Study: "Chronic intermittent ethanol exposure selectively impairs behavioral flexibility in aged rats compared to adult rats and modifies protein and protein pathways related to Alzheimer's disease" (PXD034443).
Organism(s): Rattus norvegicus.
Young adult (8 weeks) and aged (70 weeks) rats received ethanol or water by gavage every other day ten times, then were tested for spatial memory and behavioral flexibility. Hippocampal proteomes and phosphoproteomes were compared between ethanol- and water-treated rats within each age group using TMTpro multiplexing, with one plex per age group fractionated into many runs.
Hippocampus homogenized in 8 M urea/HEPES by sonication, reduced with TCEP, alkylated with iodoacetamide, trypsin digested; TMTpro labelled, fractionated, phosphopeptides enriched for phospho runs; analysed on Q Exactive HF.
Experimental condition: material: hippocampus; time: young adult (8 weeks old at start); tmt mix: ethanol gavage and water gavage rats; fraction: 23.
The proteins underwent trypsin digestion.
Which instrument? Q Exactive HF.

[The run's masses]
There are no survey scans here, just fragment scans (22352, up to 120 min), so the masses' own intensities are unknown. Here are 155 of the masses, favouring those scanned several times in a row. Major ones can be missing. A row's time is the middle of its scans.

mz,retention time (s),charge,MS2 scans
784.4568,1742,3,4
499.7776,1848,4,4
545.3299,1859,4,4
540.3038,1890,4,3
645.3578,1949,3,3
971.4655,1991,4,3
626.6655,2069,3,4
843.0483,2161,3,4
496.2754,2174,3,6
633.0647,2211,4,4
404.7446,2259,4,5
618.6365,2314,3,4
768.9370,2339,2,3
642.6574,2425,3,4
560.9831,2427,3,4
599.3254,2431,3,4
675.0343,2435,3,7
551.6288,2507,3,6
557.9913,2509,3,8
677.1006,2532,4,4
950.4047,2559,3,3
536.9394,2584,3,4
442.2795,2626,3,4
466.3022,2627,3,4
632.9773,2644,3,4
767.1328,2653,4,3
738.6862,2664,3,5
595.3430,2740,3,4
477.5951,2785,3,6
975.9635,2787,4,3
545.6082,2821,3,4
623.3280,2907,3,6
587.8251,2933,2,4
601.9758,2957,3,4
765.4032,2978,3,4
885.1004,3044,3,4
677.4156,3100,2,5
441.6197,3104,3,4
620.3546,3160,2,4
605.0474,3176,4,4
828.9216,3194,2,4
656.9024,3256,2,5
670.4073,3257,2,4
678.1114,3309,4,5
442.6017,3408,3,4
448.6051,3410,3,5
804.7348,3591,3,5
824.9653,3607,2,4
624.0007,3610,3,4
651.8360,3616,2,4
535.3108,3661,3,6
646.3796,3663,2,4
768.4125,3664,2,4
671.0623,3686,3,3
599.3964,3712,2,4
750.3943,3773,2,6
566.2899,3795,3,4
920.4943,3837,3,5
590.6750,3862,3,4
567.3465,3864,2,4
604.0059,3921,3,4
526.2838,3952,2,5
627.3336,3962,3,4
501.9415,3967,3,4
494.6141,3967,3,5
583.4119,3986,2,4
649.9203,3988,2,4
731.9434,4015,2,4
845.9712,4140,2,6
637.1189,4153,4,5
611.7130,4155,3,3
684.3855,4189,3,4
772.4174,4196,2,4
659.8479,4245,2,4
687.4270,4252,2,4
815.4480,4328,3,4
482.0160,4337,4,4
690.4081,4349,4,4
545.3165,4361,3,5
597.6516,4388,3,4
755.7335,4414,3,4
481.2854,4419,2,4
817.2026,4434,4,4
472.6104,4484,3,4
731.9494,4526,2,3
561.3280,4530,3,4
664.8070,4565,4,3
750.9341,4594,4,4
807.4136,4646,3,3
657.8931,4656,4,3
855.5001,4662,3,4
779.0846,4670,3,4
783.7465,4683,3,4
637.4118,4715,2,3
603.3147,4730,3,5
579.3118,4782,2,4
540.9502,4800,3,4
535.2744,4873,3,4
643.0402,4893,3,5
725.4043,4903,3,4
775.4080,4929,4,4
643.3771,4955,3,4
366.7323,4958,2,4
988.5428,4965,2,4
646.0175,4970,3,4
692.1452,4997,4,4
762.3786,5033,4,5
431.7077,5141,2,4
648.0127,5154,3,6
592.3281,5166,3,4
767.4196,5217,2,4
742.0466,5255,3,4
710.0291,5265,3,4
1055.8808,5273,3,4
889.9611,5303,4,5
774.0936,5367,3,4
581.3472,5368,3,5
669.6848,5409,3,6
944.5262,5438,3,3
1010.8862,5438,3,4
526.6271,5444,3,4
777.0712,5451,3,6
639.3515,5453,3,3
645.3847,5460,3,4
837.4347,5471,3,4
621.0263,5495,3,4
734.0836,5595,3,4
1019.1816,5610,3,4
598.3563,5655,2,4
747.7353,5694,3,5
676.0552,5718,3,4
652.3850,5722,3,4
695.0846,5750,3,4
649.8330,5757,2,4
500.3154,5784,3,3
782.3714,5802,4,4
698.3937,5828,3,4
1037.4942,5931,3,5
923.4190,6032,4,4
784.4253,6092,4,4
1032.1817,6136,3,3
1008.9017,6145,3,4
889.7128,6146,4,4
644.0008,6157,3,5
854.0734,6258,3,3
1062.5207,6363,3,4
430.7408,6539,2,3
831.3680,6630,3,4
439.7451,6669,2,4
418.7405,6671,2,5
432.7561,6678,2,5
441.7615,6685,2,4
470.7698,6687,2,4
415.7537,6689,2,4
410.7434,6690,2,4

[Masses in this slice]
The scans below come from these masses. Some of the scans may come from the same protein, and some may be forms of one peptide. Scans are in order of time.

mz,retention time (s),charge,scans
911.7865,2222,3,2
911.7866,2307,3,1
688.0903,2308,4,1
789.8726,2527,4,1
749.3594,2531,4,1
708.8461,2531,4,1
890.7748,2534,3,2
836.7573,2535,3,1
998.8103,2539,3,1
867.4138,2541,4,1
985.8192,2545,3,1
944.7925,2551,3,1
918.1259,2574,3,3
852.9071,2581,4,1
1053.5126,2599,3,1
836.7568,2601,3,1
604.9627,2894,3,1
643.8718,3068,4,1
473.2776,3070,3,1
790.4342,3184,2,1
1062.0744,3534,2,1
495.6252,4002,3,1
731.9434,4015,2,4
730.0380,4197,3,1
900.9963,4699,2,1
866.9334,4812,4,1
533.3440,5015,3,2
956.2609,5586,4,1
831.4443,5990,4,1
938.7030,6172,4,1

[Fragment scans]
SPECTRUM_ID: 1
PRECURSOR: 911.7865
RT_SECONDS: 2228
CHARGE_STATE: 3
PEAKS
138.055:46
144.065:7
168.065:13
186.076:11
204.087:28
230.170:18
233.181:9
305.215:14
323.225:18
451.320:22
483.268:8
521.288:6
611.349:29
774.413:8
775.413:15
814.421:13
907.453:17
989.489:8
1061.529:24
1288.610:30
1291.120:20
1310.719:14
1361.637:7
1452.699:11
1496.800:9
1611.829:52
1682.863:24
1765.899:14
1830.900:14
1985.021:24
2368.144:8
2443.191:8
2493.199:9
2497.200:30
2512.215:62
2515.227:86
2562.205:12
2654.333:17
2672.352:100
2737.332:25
Sequences that fit:
1) (tmtpro)-SENK(tmtpro)NEGQDAMM(ox)YC(cam)K(tmtpro) | 50%
2) (tmtpro)-SENK(tmtpro)NEGQDAM(ox)MYC(cam)K(tmtpro) | 40%
Protein: Neuroplastin (Nptn, P97546)
What each peak is (first sequence):
305.22 → intact tag
451.32 → y1
521.29 → b2
611.35 → y2
774.41 → y3
1310.72 → b6

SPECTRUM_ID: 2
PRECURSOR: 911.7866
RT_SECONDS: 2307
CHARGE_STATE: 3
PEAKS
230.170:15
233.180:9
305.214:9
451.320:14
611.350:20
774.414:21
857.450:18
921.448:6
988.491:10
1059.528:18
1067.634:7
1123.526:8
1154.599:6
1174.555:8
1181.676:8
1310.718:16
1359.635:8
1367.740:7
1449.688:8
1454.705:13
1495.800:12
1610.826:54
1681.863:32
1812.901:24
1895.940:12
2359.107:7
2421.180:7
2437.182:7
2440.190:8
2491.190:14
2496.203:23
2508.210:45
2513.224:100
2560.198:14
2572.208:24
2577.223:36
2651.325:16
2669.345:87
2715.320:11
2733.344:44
Sequences that fit:
1) (tmtpro)-SENK(tmtpro)NEGQDAMM(ox)YC(cam)K(tmtpro) | 98%
Protein: Neuroplastin (Nptn, P97546)
What each peak is:
305.21 → intact tag
451.32 → y1
611.35 → y2
774.41 → y3
857.45 → y4-CH4SO
921.45 → y4
988.49 → y5-CH4SO
1059.53 → y6-CH4SO
1067.63 → b4
1123.53 → y6
1174.56 → y7-CH4SO
1181.68 → b5
1310.72 → b6
1359.64 → y9-CH4SO
1367.74 → b7
1495.80 → b8
1610.83 → b9
1681.86 → b10
1812.90 → b11
1895.94 → b12-CH4SO
2733.34 → p

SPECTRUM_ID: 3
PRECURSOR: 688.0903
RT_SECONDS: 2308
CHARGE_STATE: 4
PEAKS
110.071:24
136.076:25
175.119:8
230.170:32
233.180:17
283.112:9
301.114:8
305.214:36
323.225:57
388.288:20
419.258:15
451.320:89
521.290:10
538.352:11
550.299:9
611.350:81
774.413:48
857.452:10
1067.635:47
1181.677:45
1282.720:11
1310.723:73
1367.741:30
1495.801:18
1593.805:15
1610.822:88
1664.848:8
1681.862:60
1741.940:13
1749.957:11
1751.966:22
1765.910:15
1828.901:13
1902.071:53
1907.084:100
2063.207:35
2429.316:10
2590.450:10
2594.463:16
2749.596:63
Relative to scan 2, the neutral mass is about 15.99 Da heavier. The peaks in common include that scan's b6, b7, b8, b9, b10, y1, y2 and y3. Moved by the same mass: that scan's b11 to 1828.90.
Sequences that fit:
1) (tmtpro)-SENK(tmtpro)NEGQDAM(ox)M(ox)YC(cam)K(tmtpro) | 99%
Protein: Neuroplastin (Nptn, P97546)
What each peak is:
136.08 → immonium Y
301.11 → internal-NEG
305.21 → intact tag
451.32 → y1
521.29 → b2
611.35 → y2
774.41 → y3
857.45 → y4-CH4SO
1067.64 → b4
1181.68 → b5
1282.72 → a6
1310.72 → b6
1367.74 → b7
1495.80 → b8
1593.81 → b9-NH3
1610.82 → b9
1664.85 → b10-NH3
1681.86 → b10
1828.90 → b11

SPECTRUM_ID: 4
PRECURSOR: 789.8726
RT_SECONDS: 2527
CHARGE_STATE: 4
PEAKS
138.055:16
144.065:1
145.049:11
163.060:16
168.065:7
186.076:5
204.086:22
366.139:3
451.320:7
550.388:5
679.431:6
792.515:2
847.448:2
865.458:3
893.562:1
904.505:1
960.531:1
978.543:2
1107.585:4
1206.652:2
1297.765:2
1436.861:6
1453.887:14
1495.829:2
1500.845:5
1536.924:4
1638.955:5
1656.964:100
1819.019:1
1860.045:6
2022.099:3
Sequences that fit:
1) (tmtpro)-AN(HexNAc2Hex8)ATIEVK(tmtpro) | 90%
Protein: Neuroplastin (Nptn, P97546)
What each peak is:
138.06 → oxonium HexNAc fragment
144.07 → oxonium HexNAc fragment
168.07 → oxonium HexNAc-2H2O
186.08 → oxonium HexNAc-H2O
204.09 → oxonium HexNAc
366.14 → oxonium HexHexNAc
451.32 → y1
550.39 → y2
679.43 → y3
792.52 → y4
893.56 → y5
904.51 → b6
1453.89 → Y0
1656.96 → Y1
1860.05 → Y2
2022.10 → Y3

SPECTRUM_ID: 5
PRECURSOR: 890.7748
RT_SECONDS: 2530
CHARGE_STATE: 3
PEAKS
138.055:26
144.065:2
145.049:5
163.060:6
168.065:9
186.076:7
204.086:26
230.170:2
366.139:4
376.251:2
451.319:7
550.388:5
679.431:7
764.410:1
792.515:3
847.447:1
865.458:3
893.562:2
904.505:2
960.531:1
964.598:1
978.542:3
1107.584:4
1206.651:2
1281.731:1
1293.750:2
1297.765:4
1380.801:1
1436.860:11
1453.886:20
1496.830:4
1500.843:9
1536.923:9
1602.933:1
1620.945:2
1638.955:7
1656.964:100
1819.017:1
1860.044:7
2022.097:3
Sequences that fit:
1) (tmtpro)-AN(HexNAc2Hex5)ATIEVK(tmtpro) | 90%
Protein: Neuroplastin (Nptn, P97546)
What each peak is:
138.06 → oxonium HexNAc fragment
144.07 → oxonium HexNAc fragment
168.07 → oxonium HexNAc-2H2O
186.08 → oxonium HexNAc-H2O
204.09 → oxonium HexNAc
366.14 → oxonium HexHexNAc
376.25 → b1
451.32 → y1
550.39 → y2
679.43 → y3
792.52 → y4
893.56 → y5
904.51 → b6
964.60 → y6
1453.89 → Y0
1656.96 → Y1
1860.04 → Y2
2022.10 → Y3

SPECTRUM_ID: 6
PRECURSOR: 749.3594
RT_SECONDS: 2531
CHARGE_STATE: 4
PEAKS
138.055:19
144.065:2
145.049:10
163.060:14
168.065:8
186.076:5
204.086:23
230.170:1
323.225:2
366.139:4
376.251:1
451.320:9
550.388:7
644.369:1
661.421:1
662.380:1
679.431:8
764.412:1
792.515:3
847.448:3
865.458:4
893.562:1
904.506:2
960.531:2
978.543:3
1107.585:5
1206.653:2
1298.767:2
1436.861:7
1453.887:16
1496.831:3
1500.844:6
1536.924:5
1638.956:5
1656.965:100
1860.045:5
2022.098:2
Sequences that fit:
1) (tmtpro)-AN(HexNAc2Hex7)ATIEVK(tmtpro) | 90%
Protein: Neuroplastin (Nptn, P97546)
What each peak is:
138.06 → oxonium HexNAc fragment
144.07 → oxonium HexNAc fragment
168.07 → oxonium HexNAc-2H2O
186.08 → oxonium HexNAc-H2O
204.09 → oxonium HexNAc
366.14 → oxonium HexHexNAc
376.25 → b1
451.32 → y1
550.39 → y2
644.37 → b4-H2O
661.42 → y3-H2O
662.38 → b4
679.43 → y3
792.52 → y4
893.56 → y5
904.51 → b6
1453.89 → Y0
1656.97 → Y1
1860.05 → Y2
2022.10 → Y3

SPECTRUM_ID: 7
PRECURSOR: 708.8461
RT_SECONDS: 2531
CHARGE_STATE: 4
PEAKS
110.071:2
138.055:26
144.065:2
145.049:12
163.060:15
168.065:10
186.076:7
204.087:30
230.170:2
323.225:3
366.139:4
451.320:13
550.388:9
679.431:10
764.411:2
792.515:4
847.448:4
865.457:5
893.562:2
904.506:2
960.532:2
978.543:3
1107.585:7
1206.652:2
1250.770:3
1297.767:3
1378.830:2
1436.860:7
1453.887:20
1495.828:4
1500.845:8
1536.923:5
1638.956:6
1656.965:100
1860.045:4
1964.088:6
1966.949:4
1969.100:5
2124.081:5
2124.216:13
Sequences that fit:
1) (tmtpro)-AN(HexNAc2Hex6)ATIEVK(tmtpro) | 90%
Protein: Neuroplastin (Nptn, P97546)
What each peak is:
138.06 → oxonium HexNAc fragment
144.07 → oxonium HexNAc fragment
168.07 → oxonium HexNAc-2H2O
186.08 → oxonium HexNAc-H2O
204.09 → oxonium HexNAc
366.14 → oxonium HexHexNAc
451.32 → y1
550.39 → y2
679.43 → y3
792.52 → y4
893.56 → y5
904.51 → b6
1453.89 → Y0
1656.97 → Y1
1860.05 → Y2

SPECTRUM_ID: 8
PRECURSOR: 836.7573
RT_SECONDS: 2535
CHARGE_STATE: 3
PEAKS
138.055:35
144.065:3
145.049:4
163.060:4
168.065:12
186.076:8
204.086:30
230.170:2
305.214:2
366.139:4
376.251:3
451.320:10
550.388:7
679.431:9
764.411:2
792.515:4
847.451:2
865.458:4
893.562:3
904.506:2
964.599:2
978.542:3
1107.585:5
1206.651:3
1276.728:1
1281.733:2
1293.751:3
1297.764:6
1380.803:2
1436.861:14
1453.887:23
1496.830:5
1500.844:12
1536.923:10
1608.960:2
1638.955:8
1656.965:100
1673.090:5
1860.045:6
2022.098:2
Sequences that fit:
1) (tmtpro)-AN(HexNAc2Hex4)ATIEVK(tmtpro) | 90%
Protein: Neuroplastin (Nptn, P97546)
What each peak is:
138.06 → oxonium HexNAc fragment
144.07 → oxonium HexNAc fragment
168.07 → oxonium HexNAc-2H2O
186.08 → oxonium HexNAc-H2O
204.09 → oxonium HexNAc
305.21 → intact tag
366.14 → oxonium HexHexNAc
376.25 → b1
451.32 → y1
550.39 → y2
679.43 → y3
792.52 → y4
893.56 → y5
904.51 → b6
964.60 → y6
1453.89 → Y0
1656.97 → Y1
1860.05 → Y2
2022.10 → Y3

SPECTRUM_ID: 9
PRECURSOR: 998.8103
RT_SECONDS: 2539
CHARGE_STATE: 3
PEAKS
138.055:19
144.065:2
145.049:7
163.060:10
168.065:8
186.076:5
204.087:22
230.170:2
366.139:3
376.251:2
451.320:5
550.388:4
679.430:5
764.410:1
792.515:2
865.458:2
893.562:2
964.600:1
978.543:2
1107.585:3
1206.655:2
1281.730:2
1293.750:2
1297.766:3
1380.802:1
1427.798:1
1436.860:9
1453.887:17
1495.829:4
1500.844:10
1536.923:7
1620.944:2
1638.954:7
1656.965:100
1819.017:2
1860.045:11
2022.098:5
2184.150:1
Sequences that fit:
1) (tmtpro)-AN(HexNAc2Hex7)ATIEVK(tmtpro) | 90%
Protein: Neuroplastin (Nptn, P97546)
What each peak is:
138.06 → oxonium HexNAc fragment
144.07 → oxonium HexNAc fragment
168.07 → oxonium HexNAc-2H2O
186.08 → oxonium HexNAc-H2O
204.09 → oxonium HexNAc
366.14 → oxonium HexHexNAc
376.25 → b1
451.32 → y1
550.39 → y2
679.43 → y3
792.52 → y4
893.56 → y5
964.60 → y6
1453.89 → Y0
1656.97 → Y1
1860.05 → Y2
2022.10 → Y3
2184.15 → Y4

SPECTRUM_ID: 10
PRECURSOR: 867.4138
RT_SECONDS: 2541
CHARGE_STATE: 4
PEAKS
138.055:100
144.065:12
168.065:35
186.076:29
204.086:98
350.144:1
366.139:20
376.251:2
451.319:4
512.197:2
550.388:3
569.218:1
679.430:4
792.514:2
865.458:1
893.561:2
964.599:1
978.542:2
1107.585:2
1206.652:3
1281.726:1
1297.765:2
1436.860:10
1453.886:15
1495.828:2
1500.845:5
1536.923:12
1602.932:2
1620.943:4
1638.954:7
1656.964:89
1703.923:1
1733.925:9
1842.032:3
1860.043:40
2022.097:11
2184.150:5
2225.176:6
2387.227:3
Sequences that fit:
1) (tmtpro)-AN(HexNAc6Hex4Fuc1)ATIEVK(tmtpro) | 90%
Protein: Neuroplastin (Nptn, P97546)
What each peak is:
138.06 → oxonium HexNAc fragment
144.07 → oxonium HexNAc fragment
168.07 → oxonium HexNAc-2H2O
186.08 → oxonium HexNAc-H2O
204.09 → oxonium HexNAc
366.14 → oxonium HexHexNAc
376.25 → b1
451.32 → y1
512.20 → oxonium HexHexNAcFuc
550.39 → y2
679.43 → y3
792.51 → y4
893.56 → y5
964.60 → y6
1453.89 → Y0
1656.96 → Y1
1860.04 → Y2
2022.10 → Y3
2184.15 → Y4

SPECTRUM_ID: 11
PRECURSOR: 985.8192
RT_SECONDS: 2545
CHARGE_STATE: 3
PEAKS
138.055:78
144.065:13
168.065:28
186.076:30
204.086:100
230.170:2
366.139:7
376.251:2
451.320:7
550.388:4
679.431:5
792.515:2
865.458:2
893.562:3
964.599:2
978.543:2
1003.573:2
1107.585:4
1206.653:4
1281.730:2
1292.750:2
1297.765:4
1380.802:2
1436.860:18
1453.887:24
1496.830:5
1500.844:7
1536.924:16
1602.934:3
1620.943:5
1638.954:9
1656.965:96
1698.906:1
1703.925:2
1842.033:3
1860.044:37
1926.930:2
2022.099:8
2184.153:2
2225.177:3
Sequences that fit:
1) (tmtpro)-AN(HexNAc5Hex3)ATIEVK(tmtpro) | 90%
Protein: Neuroplastin (Nptn, P97546)
What each peak is:
138.06 → oxonium HexNAc fragment
144.07 → oxonium HexNAc fragment
168.07 → oxonium HexNAc-2H2O
186.08 → oxonium HexNAc-H2O
204.09 → oxonium HexNAc
366.14 → oxonium HexHexNAc
376.25 → b1
451.32 → y1
550.39 → y2
679.43 → y3
792.52 → y4
893.56 → y5
964.60 → y6
1003.57 → b7
1453.89 → Y0
1656.97 → Y1
1860.04 → Y2
2022.10 → Y3
2184.15 → Y4

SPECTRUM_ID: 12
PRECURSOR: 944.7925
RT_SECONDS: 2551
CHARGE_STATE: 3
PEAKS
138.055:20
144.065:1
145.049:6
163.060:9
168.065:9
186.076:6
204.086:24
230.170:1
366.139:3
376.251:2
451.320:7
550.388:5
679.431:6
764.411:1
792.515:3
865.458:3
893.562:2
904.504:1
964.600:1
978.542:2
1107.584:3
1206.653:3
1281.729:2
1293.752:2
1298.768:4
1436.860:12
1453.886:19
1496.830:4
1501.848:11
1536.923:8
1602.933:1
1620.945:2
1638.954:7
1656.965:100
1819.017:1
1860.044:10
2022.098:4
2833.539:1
Sequences that fit:
1) (tmtpro)-AN(HexNAc2Hex6)ATIEVK(tmtpro) | 90%
Protein: Neuroplastin (Nptn, P97546)
What each peak is:
138.06 → oxonium HexNAc fragment
144.07 → oxonium HexNAc fragment
168.07 → oxonium HexNAc-2H2O
186.08 → oxonium HexNAc-H2O
204.09 → oxonium HexNAc
366.14 → oxonium HexHexNAc
376.25 → b1
451.32 → y1
550.39 → y2
679.43 → y3
792.52 → y4
893.56 → y5
904.50 → b6
964.60 → y6
1453.89 → Y0
1656.97 → Y1
1860.04 → Y2
2022.10 → Y3

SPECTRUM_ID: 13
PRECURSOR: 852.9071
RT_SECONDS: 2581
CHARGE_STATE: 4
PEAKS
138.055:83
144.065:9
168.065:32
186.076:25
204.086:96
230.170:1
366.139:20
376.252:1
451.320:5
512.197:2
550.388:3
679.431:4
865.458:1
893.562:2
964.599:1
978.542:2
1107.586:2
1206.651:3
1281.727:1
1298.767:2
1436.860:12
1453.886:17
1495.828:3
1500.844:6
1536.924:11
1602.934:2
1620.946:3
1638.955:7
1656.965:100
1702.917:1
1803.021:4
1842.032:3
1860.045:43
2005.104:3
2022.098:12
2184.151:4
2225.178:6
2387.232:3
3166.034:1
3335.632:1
Sequences that fit:
1) (tmtpro)-ANATIEVK(tmtpro) carrying about 1955 Da of N-glycan of unsettled composition | 90%
Protein: Neuroplastin (Nptn, P97546)
What each peak is:
138.06 → oxonium HexNAc fragment
144.07 → oxonium HexNAc fragment
168.07 → oxonium HexNAc-2H2O
186.08 → oxonium HexNAc-H2O
204.09 → oxonium HexNAc
366.14 → oxonium HexHexNAc
376.25 → b1
451.32 → y1
550.39 → y2
679.43 → y3
893.56 → y5
964.60 → y6
1453.89 → Y0
1656.97 → Y1
1860.05 → Y2
2022.10 → Y3
2184.15 → Y4

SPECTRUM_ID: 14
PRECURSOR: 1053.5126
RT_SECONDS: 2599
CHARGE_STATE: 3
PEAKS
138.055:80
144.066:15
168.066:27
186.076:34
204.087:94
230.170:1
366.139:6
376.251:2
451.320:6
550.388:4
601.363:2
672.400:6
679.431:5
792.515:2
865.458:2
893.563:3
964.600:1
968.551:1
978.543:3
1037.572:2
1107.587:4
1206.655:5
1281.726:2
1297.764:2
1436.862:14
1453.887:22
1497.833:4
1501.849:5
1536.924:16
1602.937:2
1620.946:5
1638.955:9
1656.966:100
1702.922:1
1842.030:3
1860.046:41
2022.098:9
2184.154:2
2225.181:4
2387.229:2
Sequences that fit:
1) (tmtpro)-AN(HexNAc6Hex3)ATIEVK(tmtpro) | 90%
Protein: Neuroplastin (Nptn, P97546)
What each peak is:
138.06 → oxonium HexNAc fragment
144.07 → oxonium HexNAc fragment
168.07 → oxonium HexNAc-2H2O
186.08 → oxonium HexNAc-H2O
204.09 → oxonium HexNAc
366.14 → oxonium HexHexNAc
376.25 → b1
451.32 → y1
550.39 → y2
679.43 → y3
792.52 → y4
893.56 → y5
964.60 → y6
1453.89 → Y0
1656.97 → Y1
1860.05 → Y2
2022.10 → Y3
2184.15 → Y4

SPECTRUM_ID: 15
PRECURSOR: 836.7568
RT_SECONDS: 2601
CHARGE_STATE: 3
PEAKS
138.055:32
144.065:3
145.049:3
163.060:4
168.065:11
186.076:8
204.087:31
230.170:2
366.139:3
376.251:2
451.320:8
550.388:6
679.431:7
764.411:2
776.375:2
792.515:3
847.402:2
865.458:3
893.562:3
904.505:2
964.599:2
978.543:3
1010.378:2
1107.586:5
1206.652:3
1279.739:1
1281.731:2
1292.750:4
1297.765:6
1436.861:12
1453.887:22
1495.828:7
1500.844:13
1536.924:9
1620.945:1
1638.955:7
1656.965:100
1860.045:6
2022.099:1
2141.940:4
Sequences that fit:
1) (tmtpro)-AN(HexNAc2Hex4)ATIEVK(tmtpro) | 90%
Protein: Neuroplastin (Nptn, P97546)
What each peak is:
138.06 → oxonium HexNAc fragment
144.07 → oxonium HexNAc fragment
168.07 → oxonium HexNAc-2H2O
186.08 → oxonium HexNAc-H2O
204.09 → oxonium HexNAc
366.14 → oxonium HexHexNAc
376.25 → b1
451.32 → y1
550.39 → y2
679.43 → y3
792.52 → y4
893.56 → y5
904.51 → b6
964.60 → y6
1453.89 → Y0
1656.97 → Y1
1860.05 → Y2
2022.10 → Y3

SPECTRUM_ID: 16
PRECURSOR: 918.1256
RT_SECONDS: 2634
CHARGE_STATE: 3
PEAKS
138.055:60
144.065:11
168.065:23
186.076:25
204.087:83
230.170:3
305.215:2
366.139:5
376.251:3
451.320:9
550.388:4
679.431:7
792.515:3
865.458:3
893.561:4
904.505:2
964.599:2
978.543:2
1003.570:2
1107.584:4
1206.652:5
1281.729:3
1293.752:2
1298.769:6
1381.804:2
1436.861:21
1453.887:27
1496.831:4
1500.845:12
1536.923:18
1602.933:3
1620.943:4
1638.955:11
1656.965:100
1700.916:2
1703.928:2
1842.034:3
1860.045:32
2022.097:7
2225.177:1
Sequences that fit:
1) (tmtpro)-AN(HexNAc4Hex3)ATIEVK(tmtpro) | 90%
Protein: Neuroplastin (Nptn, P97546)
What each peak is:
138.06 → oxonium HexNAc fragment
144.07 → oxonium HexNAc fragment
168.07 → oxonium HexNAc-2H2O
186.08 → oxonium HexNAc-H2O
204.09 → oxonium HexNAc
305.22 → intact tag
366.14 → oxonium HexHexNAc
376.25 → b1
451.32 → y1
550.39 → y2
679.43 → y3
792.52 → y4
893.56 → y5
904.51 → b6
964.60 → y6
1003.57 → b7
1453.89 → Y0
1656.97 → Y1
1860.05 → Y2
2022.10 → Y3

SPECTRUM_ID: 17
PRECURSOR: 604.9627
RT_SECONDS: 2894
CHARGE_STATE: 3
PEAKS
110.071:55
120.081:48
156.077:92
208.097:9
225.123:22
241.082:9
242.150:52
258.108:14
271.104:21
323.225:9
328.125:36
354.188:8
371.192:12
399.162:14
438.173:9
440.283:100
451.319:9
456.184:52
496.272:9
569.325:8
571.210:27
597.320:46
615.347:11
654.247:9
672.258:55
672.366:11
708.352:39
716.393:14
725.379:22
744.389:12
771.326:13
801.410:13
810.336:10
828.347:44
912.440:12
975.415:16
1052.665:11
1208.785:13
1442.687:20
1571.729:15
Sequences that fit:
1) (tmtpro)-LQEYFGVTDGAGDH | 99%
Protein: Inosine triphosphate pyrophosphatase (Itpa, D3ZW55)
What each peak is:
110.07 → immonium H
120.08 → immonium F
156.08 → y1
258.11 → internal-QE
271.10 → y2
328.13 → y3
399.16 → y4
438.17 → y5-H2O
456.18 → y5
571.21 → y6
654.25 → y7-H2O
672.26 → y7
771.33 → y8
810.34 → y9-H2O
828.35 → y9
975.42 → y10

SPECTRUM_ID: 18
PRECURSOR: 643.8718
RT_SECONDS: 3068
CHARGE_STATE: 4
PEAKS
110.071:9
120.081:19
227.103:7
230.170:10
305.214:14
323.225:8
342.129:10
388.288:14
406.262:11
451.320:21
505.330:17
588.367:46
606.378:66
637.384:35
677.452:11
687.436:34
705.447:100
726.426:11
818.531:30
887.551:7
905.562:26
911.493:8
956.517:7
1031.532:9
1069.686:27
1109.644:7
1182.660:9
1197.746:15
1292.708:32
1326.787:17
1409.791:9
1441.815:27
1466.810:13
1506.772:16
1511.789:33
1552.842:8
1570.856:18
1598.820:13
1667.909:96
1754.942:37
Sequences that fit:
1) (tmtpro)-TVTVISPEDEQK(tmtpro)GEK(tmtpro) | 99%
Protein: SBF1/SBF2 domain-containing protein (6430548M08Rikl, A6IZL7)
What each peak is:
227.10 → internal-PE
305.21 → intact tag
342.13 → internal-PED
406.26 → b1
451.32 → y1
505.33 → b2
588.37 → b3-H2O
606.38 → b3
637.38 → y3
677.45 → a4
687.44 → b4-H2O
705.45 → b4
818.53 → b5
887.55 → b6-H2O
905.56 → b6
1031.53 → internal-PEDEQK(tmtpro)
1069.69 → y4
1197.75 → y5
1326.79 → y6
1441.82 → y7
1552.84 → y8-H2O
1570.86 → y8
1667.91 → y9
1754.94 → y10

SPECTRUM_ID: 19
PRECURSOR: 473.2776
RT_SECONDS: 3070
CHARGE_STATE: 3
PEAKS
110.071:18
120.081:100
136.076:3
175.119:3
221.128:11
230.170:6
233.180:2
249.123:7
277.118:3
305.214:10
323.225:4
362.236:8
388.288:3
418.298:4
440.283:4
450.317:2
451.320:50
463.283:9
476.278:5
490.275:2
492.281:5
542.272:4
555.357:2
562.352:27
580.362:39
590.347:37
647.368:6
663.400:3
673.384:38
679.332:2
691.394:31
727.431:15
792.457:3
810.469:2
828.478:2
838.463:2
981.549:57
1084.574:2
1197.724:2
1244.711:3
Sequences that fit:
1) (tmtpro)-GEVTFEK(tmtpro) | 99%
Protein: Beta-adrenergic receptor kinase 1 (Grk2, P26817)
What each peak is:
120.08 → immonium F
221.13 → internal-TF-CO
249.12 → internal-TF
277.12 → internal-FE
305.21 → intact tag
362.24 → b1
451.32 → y1
463.28 → a2
562.35 → a3
580.36 → y2
590.35 → b3
663.40 → a4
673.38 → b4-H2O
691.39 → b4
727.43 → y3
810.47 → y4-H2O
828.48 → y4
838.46 → b5

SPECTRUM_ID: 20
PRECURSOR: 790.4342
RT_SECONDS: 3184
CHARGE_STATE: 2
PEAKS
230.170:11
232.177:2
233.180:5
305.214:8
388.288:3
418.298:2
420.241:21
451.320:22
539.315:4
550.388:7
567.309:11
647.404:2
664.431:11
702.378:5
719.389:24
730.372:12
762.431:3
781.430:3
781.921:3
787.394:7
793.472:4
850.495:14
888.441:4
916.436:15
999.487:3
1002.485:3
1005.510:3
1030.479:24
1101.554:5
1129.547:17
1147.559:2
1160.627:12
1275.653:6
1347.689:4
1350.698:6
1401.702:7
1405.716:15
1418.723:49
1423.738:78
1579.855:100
Sequences that fit:
1) (tmtpro)-DFYGENVK(tmtpro) | 99%
Protein: Aldehyde dehydrogenase family 3 member A2 (Aldh3a2, P30839)
What each peak is:
305.21 → intact tag
420.24 → b1
451.32 → y1
539.32 → a2
550.39 → y2
567.31 → b2
647.40 → y3-NH3
664.43 → y3
702.38 → a3
730.37 → b3
781.43 → p-H2O++
781.92 → p-NH3++
787.39 → b4
793.47 → y4
850.50 → y5
888.44 → a5
916.44 → b5
1002.49 → a6
1030.48 → b6
1101.55 → a7
1129.55 → b7
1160.63 → y7
1579.86 → p

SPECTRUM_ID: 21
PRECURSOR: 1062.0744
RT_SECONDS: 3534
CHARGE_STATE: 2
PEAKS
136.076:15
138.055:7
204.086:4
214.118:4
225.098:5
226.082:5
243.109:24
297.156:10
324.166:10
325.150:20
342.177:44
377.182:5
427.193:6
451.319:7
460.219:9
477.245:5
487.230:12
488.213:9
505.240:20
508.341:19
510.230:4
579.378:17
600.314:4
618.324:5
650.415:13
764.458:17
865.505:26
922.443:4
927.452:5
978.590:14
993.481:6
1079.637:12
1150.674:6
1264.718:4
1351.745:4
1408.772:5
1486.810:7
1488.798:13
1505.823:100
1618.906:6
Sequences that fit:
1) QNVYIPGSNATLTNAAGK(tmtpro) | 99%
Protein: Protocadherin gamma-C3 (Pcdhgc3, I6LBX8)
What each peak is:
136.08 → immonium Y
214.12 → internal-NV
225.10 → b2-H2O
226.08 → b2-NH3
243.11 → b2
324.17 → b3-H2O
325.15 → b3-NH3
342.18 → b3
377.18 → internal-NVY
427.19 → internal-PGSNA
451.32 → y1
477.25 → a4
487.23 → b4-H2O
488.21 → b4-NH3
505.24 → b4
508.34 → y2
579.38 → y3
600.31 → b5-H2O
618.32 → b5
650.42 → y4
764.46 → y5
865.51 → y6
978.59 → y7
1079.64 → y8
1150.67 → y9
1264.72 → y10
1351.75 → y11
1408.77 → y12
1488.80 → y13-NH3
1505.82 → y13
1618.91 → y14

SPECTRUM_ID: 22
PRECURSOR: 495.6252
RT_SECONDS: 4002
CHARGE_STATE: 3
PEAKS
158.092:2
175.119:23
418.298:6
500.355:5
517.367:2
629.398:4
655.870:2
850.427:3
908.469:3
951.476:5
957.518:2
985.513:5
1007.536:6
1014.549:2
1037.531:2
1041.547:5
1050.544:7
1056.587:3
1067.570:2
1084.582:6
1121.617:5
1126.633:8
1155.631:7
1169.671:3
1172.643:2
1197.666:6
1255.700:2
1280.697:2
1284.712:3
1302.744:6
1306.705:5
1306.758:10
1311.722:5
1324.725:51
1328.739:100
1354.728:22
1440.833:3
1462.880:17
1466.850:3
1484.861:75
Sequences that fit:
1) (tmtpro)-IVTSEEVIIR plus a sodium ion in place of a proton (+21.982 Da), site not determined | 90%
Protein: Neuroplastin (Nptn, P97546)
What each peak is:
158.09 → y1-NH3
175.12 → y1
418.30 → b1
500.36 → y4
517.37 → b2
629.40 → y5
850.43 → y7-NH3
951.48 → y8-NH3
957.52 → a6
985.51 → b6
1050.54 → y9-NH3
1056.59 → a7
1067.57 → y9
1084.58 → b7
1169.67 → a8
1197.67 → b8
1484.86 → p

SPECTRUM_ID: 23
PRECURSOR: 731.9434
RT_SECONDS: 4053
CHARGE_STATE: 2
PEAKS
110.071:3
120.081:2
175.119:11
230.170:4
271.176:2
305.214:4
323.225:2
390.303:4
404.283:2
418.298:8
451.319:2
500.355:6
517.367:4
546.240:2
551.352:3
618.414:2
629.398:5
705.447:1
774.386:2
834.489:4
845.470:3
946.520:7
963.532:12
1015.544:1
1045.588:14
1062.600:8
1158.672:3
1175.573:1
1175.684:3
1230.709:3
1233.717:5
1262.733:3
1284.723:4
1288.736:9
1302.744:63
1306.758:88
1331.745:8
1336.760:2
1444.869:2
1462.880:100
Relative to scan 22, the neutral mass is about 21.98 Da lighter. Shared peaks include scan 22's b1, b2, y1, y4 and y5. Moved by the same mass: scan 22's b6 to 963.53, b7 to 1062.60, b8 to 1175.68, y9 to 1045.59.
Sequences that fit:
1) (tmtpro)-IVTSEEVIIR | 99%
Protein: Neuroplastin (Nptn, P97546)
What each peak is:
175.12 → y1
271.18 → y2-NH3
305.21 → intact tag
390.30 → a1
418.30 → b1
500.36 → y4
517.37 → b2
618.41 → b3
629.40 → y5
705.45 → b4
834.49 → b5
845.47 → y7
946.52 → y8
963.53 → b6
1045.59 → y9
1062.60 → b7
1175.68 → b8
1462.88 → p

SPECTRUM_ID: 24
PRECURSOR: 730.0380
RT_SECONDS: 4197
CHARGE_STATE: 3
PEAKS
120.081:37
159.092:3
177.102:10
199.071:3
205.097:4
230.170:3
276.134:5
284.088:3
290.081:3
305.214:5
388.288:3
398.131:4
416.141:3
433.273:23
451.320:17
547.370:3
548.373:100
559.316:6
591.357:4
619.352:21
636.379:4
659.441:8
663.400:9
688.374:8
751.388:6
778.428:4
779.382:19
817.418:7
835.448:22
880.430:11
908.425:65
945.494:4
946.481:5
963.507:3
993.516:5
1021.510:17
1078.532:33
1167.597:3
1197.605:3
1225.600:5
Sequences that fit:
1) (tmtpro)-QWC(cam)EIGFQGDDPK(tmtpro) | 99%
Protein: ELMO domain containing 1 (Elmod1, A0A8I6GJG9)
What each peak is:
120.08 → immonium F
159.09 → immonium W
177.10 → internal-GF-CO
205.10 → internal-GF
276.13 → internal-FQ
290.08 → internal-C(cam)E
305.21 → intact tag
416.14 → internal-QGDD
433.27 → b1
451.32 → y1
548.37 → y2
591.36 → a2
619.35 → b2
663.40 → y3
751.39 → a3
778.43 → y4
779.38 → b3
835.45 → y5
880.43 → a4
908.43 → b4
945.49 → y6-H2O
946.48 → y6-NH3
963.51 → y6
993.52 → a5
1021.51 → b5
1078.53 → b6
1167.60 → y8
1197.61 → a7
1225.60 → b7

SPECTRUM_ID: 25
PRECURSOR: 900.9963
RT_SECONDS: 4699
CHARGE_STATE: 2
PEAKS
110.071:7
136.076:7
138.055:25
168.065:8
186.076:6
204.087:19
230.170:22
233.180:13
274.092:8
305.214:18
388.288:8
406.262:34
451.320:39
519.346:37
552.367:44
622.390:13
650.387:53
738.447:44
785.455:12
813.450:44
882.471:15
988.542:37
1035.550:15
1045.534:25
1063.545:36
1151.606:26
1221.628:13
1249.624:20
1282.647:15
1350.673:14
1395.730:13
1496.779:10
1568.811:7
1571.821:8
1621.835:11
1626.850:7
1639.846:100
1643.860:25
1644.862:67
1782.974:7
Sequences that fit:
1) (tmtpro)-TLMYSYWTK(tmtpro) | 99%
Protein: Neuroplastin (Nptn, P97546)
What each peak is:
136.08 → immonium Y
305.21 → intact tag
406.26 → b1
451.32 → y1
519.35 → b2
552.37 → y2
622.39 → a3
650.39 → b3
738.45 → y3
785.46 → a4
813.45 → b4
882.47 → b5-H2O
988.54 → y5
1035.55 → a6
1045.53 → b6-H2O
1063.55 → b6
1151.61 → y6
1221.63 → a7
1249.62 → b7
1282.65 → y7
1350.67 → b8
1395.73 → y8

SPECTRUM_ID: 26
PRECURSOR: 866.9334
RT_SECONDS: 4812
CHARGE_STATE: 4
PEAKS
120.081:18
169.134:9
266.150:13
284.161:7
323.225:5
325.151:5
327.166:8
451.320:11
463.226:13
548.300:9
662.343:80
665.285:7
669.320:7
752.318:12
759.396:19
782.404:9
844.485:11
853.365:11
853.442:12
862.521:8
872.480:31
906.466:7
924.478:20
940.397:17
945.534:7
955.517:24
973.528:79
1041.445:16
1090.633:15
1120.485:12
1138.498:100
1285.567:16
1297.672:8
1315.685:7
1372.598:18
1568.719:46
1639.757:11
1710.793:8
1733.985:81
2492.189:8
Sequences that fit: no peptide assigned

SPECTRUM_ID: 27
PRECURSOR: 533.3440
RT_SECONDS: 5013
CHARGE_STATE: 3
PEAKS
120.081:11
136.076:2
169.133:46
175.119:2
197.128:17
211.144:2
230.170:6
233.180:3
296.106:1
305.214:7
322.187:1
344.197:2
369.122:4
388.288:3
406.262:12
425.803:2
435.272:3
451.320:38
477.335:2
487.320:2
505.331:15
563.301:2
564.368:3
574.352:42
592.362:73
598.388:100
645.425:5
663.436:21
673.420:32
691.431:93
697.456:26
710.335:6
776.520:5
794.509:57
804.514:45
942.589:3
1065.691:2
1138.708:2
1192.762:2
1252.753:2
Sequences that fit:
1) (tmtpro)-TVSVLPVFK(tmtpro) | 99%
Protein: NHL repeat containing 2 (Nhlrc2, A0ABK0M4I3)
What each peak is:
120.08 → immonium F
169.13 → internal-PV-CO
197.13 → internal-PV
211.14 → internal-LP
305.21 → intact tag
344.20 → internal-PVF
406.26 → b1
451.32 → y1
477.34 → a2
487.32 → b2-H2O
505.33 → b2
564.37 → a3
574.35 → b3-H2O
592.36 → b3
598.39 → y2
663.44 → a4
673.42 → b4-H2O
691.43 → b4
697.46 → y3
776.52 → a5
794.51 → y4
804.51 → b5
1192.76 → y8

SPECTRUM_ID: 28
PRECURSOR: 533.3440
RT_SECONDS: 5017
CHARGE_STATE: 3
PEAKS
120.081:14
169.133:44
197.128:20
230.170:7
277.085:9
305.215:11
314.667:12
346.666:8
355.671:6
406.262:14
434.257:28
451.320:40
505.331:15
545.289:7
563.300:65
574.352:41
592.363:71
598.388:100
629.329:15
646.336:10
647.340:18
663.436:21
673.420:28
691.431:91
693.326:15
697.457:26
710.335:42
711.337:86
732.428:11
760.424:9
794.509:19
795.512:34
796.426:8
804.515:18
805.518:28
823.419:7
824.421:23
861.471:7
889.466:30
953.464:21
The same precursor as scan 27 and at about the same time. The peaks in common include that scan's b2, b3, b4, b5, y1, y2, y3 and y4.
Sequences that fit:
1) (tmtpro)-TVSVLPVFK(tmtpro) | 99%
Protein: NHL repeat containing 2 (Nhlrc2, A0ABK0M4I3)
What each peak is:
120.08 → immonium F
169.13 → internal-PV-CO
197.13 → internal-PV
305.22 → intact tag
406.26 → b1
451.32 → y1
505.33 → b2
574.35 → b3-H2O
592.36 → b3
598.39 → y2
663.44 → a4
673.42 → b4-H2O
691.43 → b4
697.46 → y3
794.51 → y4
804.52 → b5

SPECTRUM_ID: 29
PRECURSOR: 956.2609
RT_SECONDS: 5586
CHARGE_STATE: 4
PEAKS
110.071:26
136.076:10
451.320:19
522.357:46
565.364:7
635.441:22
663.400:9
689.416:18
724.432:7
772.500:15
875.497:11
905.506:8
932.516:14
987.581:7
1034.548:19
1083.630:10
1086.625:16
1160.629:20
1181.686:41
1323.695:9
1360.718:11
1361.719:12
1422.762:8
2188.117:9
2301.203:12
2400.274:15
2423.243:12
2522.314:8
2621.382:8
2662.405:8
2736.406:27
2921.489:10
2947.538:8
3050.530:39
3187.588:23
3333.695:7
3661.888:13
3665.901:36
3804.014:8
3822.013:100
Sequences that fit:
1) (tmtpro)-AIAEWGLDYVVLTSVDRDDVVDGGAEHIAK(tmtpro) | 99%
Protein: Lipoyl synthase, mitochondrial (Lias, Q5XIH4)
What each peak is:
110.07 → immonium H
136.08 → immonium Y
451.32 → y1
522.36 → y2
635.44 → y3
689.42 → b4
772.50 → y4
875.50 → b5
932.52 → b6
1086.63 → y8
1160.63 → b8
1323.70 → b9
1422.76 → b10
2188.12 → y18
2301.20 → y19
2400.27 → y20
2423.24 → b19
2522.31 → b20
2621.38 → b21
2662.41 → y22
2736.41 → b22
2921.49 → b25
2947.54 → y25
3050.53 → b26
3187.59 → b27
3333.70 → y28
3822.01 → p

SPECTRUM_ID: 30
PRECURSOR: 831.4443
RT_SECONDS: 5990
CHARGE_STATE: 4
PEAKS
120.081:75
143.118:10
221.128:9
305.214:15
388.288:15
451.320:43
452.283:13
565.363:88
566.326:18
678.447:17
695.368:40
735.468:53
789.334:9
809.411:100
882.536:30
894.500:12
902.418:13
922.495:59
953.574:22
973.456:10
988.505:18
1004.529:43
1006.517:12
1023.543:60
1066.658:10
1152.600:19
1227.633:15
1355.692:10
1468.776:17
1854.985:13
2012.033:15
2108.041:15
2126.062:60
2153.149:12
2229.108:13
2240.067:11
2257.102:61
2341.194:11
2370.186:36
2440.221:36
Sequences that fit:
1) (tmtpro)-FNENITFGQLGTFTHNMLAFGLNK(tmtpro) | 99%
Protein: SBF1/SBF2 domain-containing protein (6430548M08Rikl, A6IZL7)
What each peak is:
120.08 → immonium F
305.21 → intact tag
451.32 → y1
452.28 → b1
565.36 → y2
566.33 → b2
678.45 → y3
695.37 → b3
735.47 → y4
809.41 → b4
882.54 → y5
894.50 → a5
922.50 → b5
953.57 → y6
1006.52 → b15++
1023.54 → b6
1066.66 → y7
1152.60 → b7-H2O
1227.63 → b8
1355.69 → b9
1468.78 → b10
1854.99 → y14
2012.03 → b15
2108.04 → b16-H2O
2126.06 → b16
2153.15 → y17
2229.11 → a17
2240.07 → b17-NH3
2257.10 → b17
2370.19 → b18

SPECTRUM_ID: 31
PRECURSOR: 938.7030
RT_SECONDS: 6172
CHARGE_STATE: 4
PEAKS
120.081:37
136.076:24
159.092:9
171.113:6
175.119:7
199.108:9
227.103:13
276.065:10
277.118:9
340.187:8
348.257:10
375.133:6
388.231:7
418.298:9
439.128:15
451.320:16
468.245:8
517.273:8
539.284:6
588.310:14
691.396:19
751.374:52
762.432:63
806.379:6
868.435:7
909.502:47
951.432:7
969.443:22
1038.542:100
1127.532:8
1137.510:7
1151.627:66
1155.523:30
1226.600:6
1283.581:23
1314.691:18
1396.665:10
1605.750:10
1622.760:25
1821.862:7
Sequences that fit:
1) (tmtpro)-LTGDAFELYC(cam)DVVGSPTPEIQWW(diox)YAEVNR | 90%
Protein: Neuroplastin (Nptn, P97546)
What each peak is:
120.08 → immonium F
136.08 → immonium Y
159.09 → immonium W
171.11 → internal-PT-CO
175.12 → y1
199.11 → internal-PT
227.10 → internal-PE
276.07 → internal-C(cam)D
277.12 → internal-FE
340.19 → internal-PEI
375.13 → internal-C(cam)DV
388.23 → y3
418.30 → b1
439.13 → internal-YC(cam)D
468.25 → internal-PEIQ
517.27 → y4
588.31 → y5
691.40 → b4
751.37 → y6
762.43 → b5
909.50 → b6
951.43 → y7-H2O
969.44 → y7
1038.54 → b7
1137.51 → y8-H2O
1151.63 → b8
1155.52 → y8
1283.58 → y9
1314.69 → b9
1396.67 → y10
1622.76 → y12

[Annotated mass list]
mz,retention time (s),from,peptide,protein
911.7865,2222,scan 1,(tmtpro)-SENK(tmtpro)NEGQDAMM(ox)YC(cam)K(tmtpro) (site uncertain),Nptn
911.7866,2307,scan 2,(tmtpro)-SENK(tmtpro)NEGQDAMM(ox)YC(cam)K(tmtpro),Nptn
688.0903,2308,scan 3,(tmtpro)-SENK(tmtpro)NEGQDAM(ox)M(ox)YC(cam)K(tmtpro),Nptn
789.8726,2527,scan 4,(tmtpro)-AN(HexNAc2Hex8)ATIEVK(tmtpro),Nptn
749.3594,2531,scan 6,(tmtpro)-AN(HexNAc2Hex7)ATIEVK(tmtpro),Nptn
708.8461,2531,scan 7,(tmtpro)-AN(HexNAc2Hex6)ATIEVK(tmtpro),Nptn
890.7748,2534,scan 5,(tmtpro)-AN(HexNAc2Hex5)ATIEVK(tmtpro),Nptn
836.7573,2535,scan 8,(tmtpro)-AN(HexNAc2Hex4)ATIEVK(tmtpro),Nptn
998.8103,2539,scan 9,(tmtpro)-AN(HexNAc2Hex7)ATIEVK(tmtpro),Nptn
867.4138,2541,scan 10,(tmtpro)-AN(HexNAc6Hex4Fuc1)ATIEVK(tmtpro),Nptn
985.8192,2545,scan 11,(tmtpro)-AN(HexNAc5Hex3)ATIEVK(tmtpro),Nptn
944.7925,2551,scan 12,(tmtpro)-AN(HexNAc2Hex6)ATIEVK(tmtpro),Nptn
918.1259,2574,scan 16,(tmtpro)-AN(HexNAc4Hex3)ATIEVK(tmtpro),Nptn
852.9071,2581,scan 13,"(tmtpro)-ANATIEVK(tmtpro) with an N-glycan of about 1955 Da, composition not settled",Nptn
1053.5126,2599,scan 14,(tmtpro)-AN(HexNAc6Hex3)ATIEVK(tmtpro),Nptn
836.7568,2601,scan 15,(tmtpro)-AN(HexNAc2Hex4)ATIEVK(tmtpro),Nptn
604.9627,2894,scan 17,(tmtpro)-LQEYFGVTDGAGDH,Itpa
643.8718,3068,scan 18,(tmtpro)-TVTVISPEDEQK(tmtpro)GEK(tmtpro),SBF1/SBF2 domain-containing protein (A6IZL7)
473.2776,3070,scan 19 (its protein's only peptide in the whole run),(tmtpro)-GEVTFEK(tmtpro),Grk2 (rests on one peptide)
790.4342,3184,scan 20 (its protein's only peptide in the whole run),(tmtpro)-DFYGENVK(tmtpro),Aldh3a2 (rests on one peptide)
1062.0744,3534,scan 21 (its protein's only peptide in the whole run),QNVYIPGSNATLTNAAGK(tmtpro),Pcdhgc3 (rests on one peptide)
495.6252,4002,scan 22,"(tmtpro)-IVTSEEVIIR and a sodium ion in place of a proton (+21.982 Da), position not fixed by the fragments",Nptn
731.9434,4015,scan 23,(tmtpro)-IVTSEEVIIR,Nptn
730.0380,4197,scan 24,(tmtpro)-QWC(cam)EIGFQGDDPK(tmtpro),Elmod1
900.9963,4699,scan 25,(tmtpro)-TLMYSYWTK(tmtpro),Nptn
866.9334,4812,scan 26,unlabelled,-
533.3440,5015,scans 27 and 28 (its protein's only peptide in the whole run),(tmtpro)-TVSVLPVFK(tmtpro),Nhlrc2 (rests on one peptide)
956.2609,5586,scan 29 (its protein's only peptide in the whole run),(tmtpro)-AIAEWGLDYVVLTSVDRDDVVDGGAEHIAK(tmtpro),Lias (rests on one peptide)
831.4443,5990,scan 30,(tmtpro)-FNENITFGQLGTFTHNMLAFGLNK(tmtpro),SBF1/SBF2 domain-containing protein (A6IZL7)
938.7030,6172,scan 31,(tmtpro)-LTGDAFELYC(cam)DVVGSPTPEIQWW(diox)YAEVNR,Nptn

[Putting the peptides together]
- Scans 1, 2, 3, 4, 5, 6, 7, 8, 9, 10, 11, 12, 13, 14, 15, 16, 22, 23, 25 and 31: 5 peptides of Neuroplastin (Nptn, P97546). These scans cover residues 43-71, 150-159, 177-185, 227-234 and 245-259 of its 393 residues.
- Scans 18 and 30: 2 peptides of SBF1/SBF2 domain-containing protein (6430548M08Rikl, A6IZL7). These scans cover residues 270-284 and 350-373 of its 407 residues.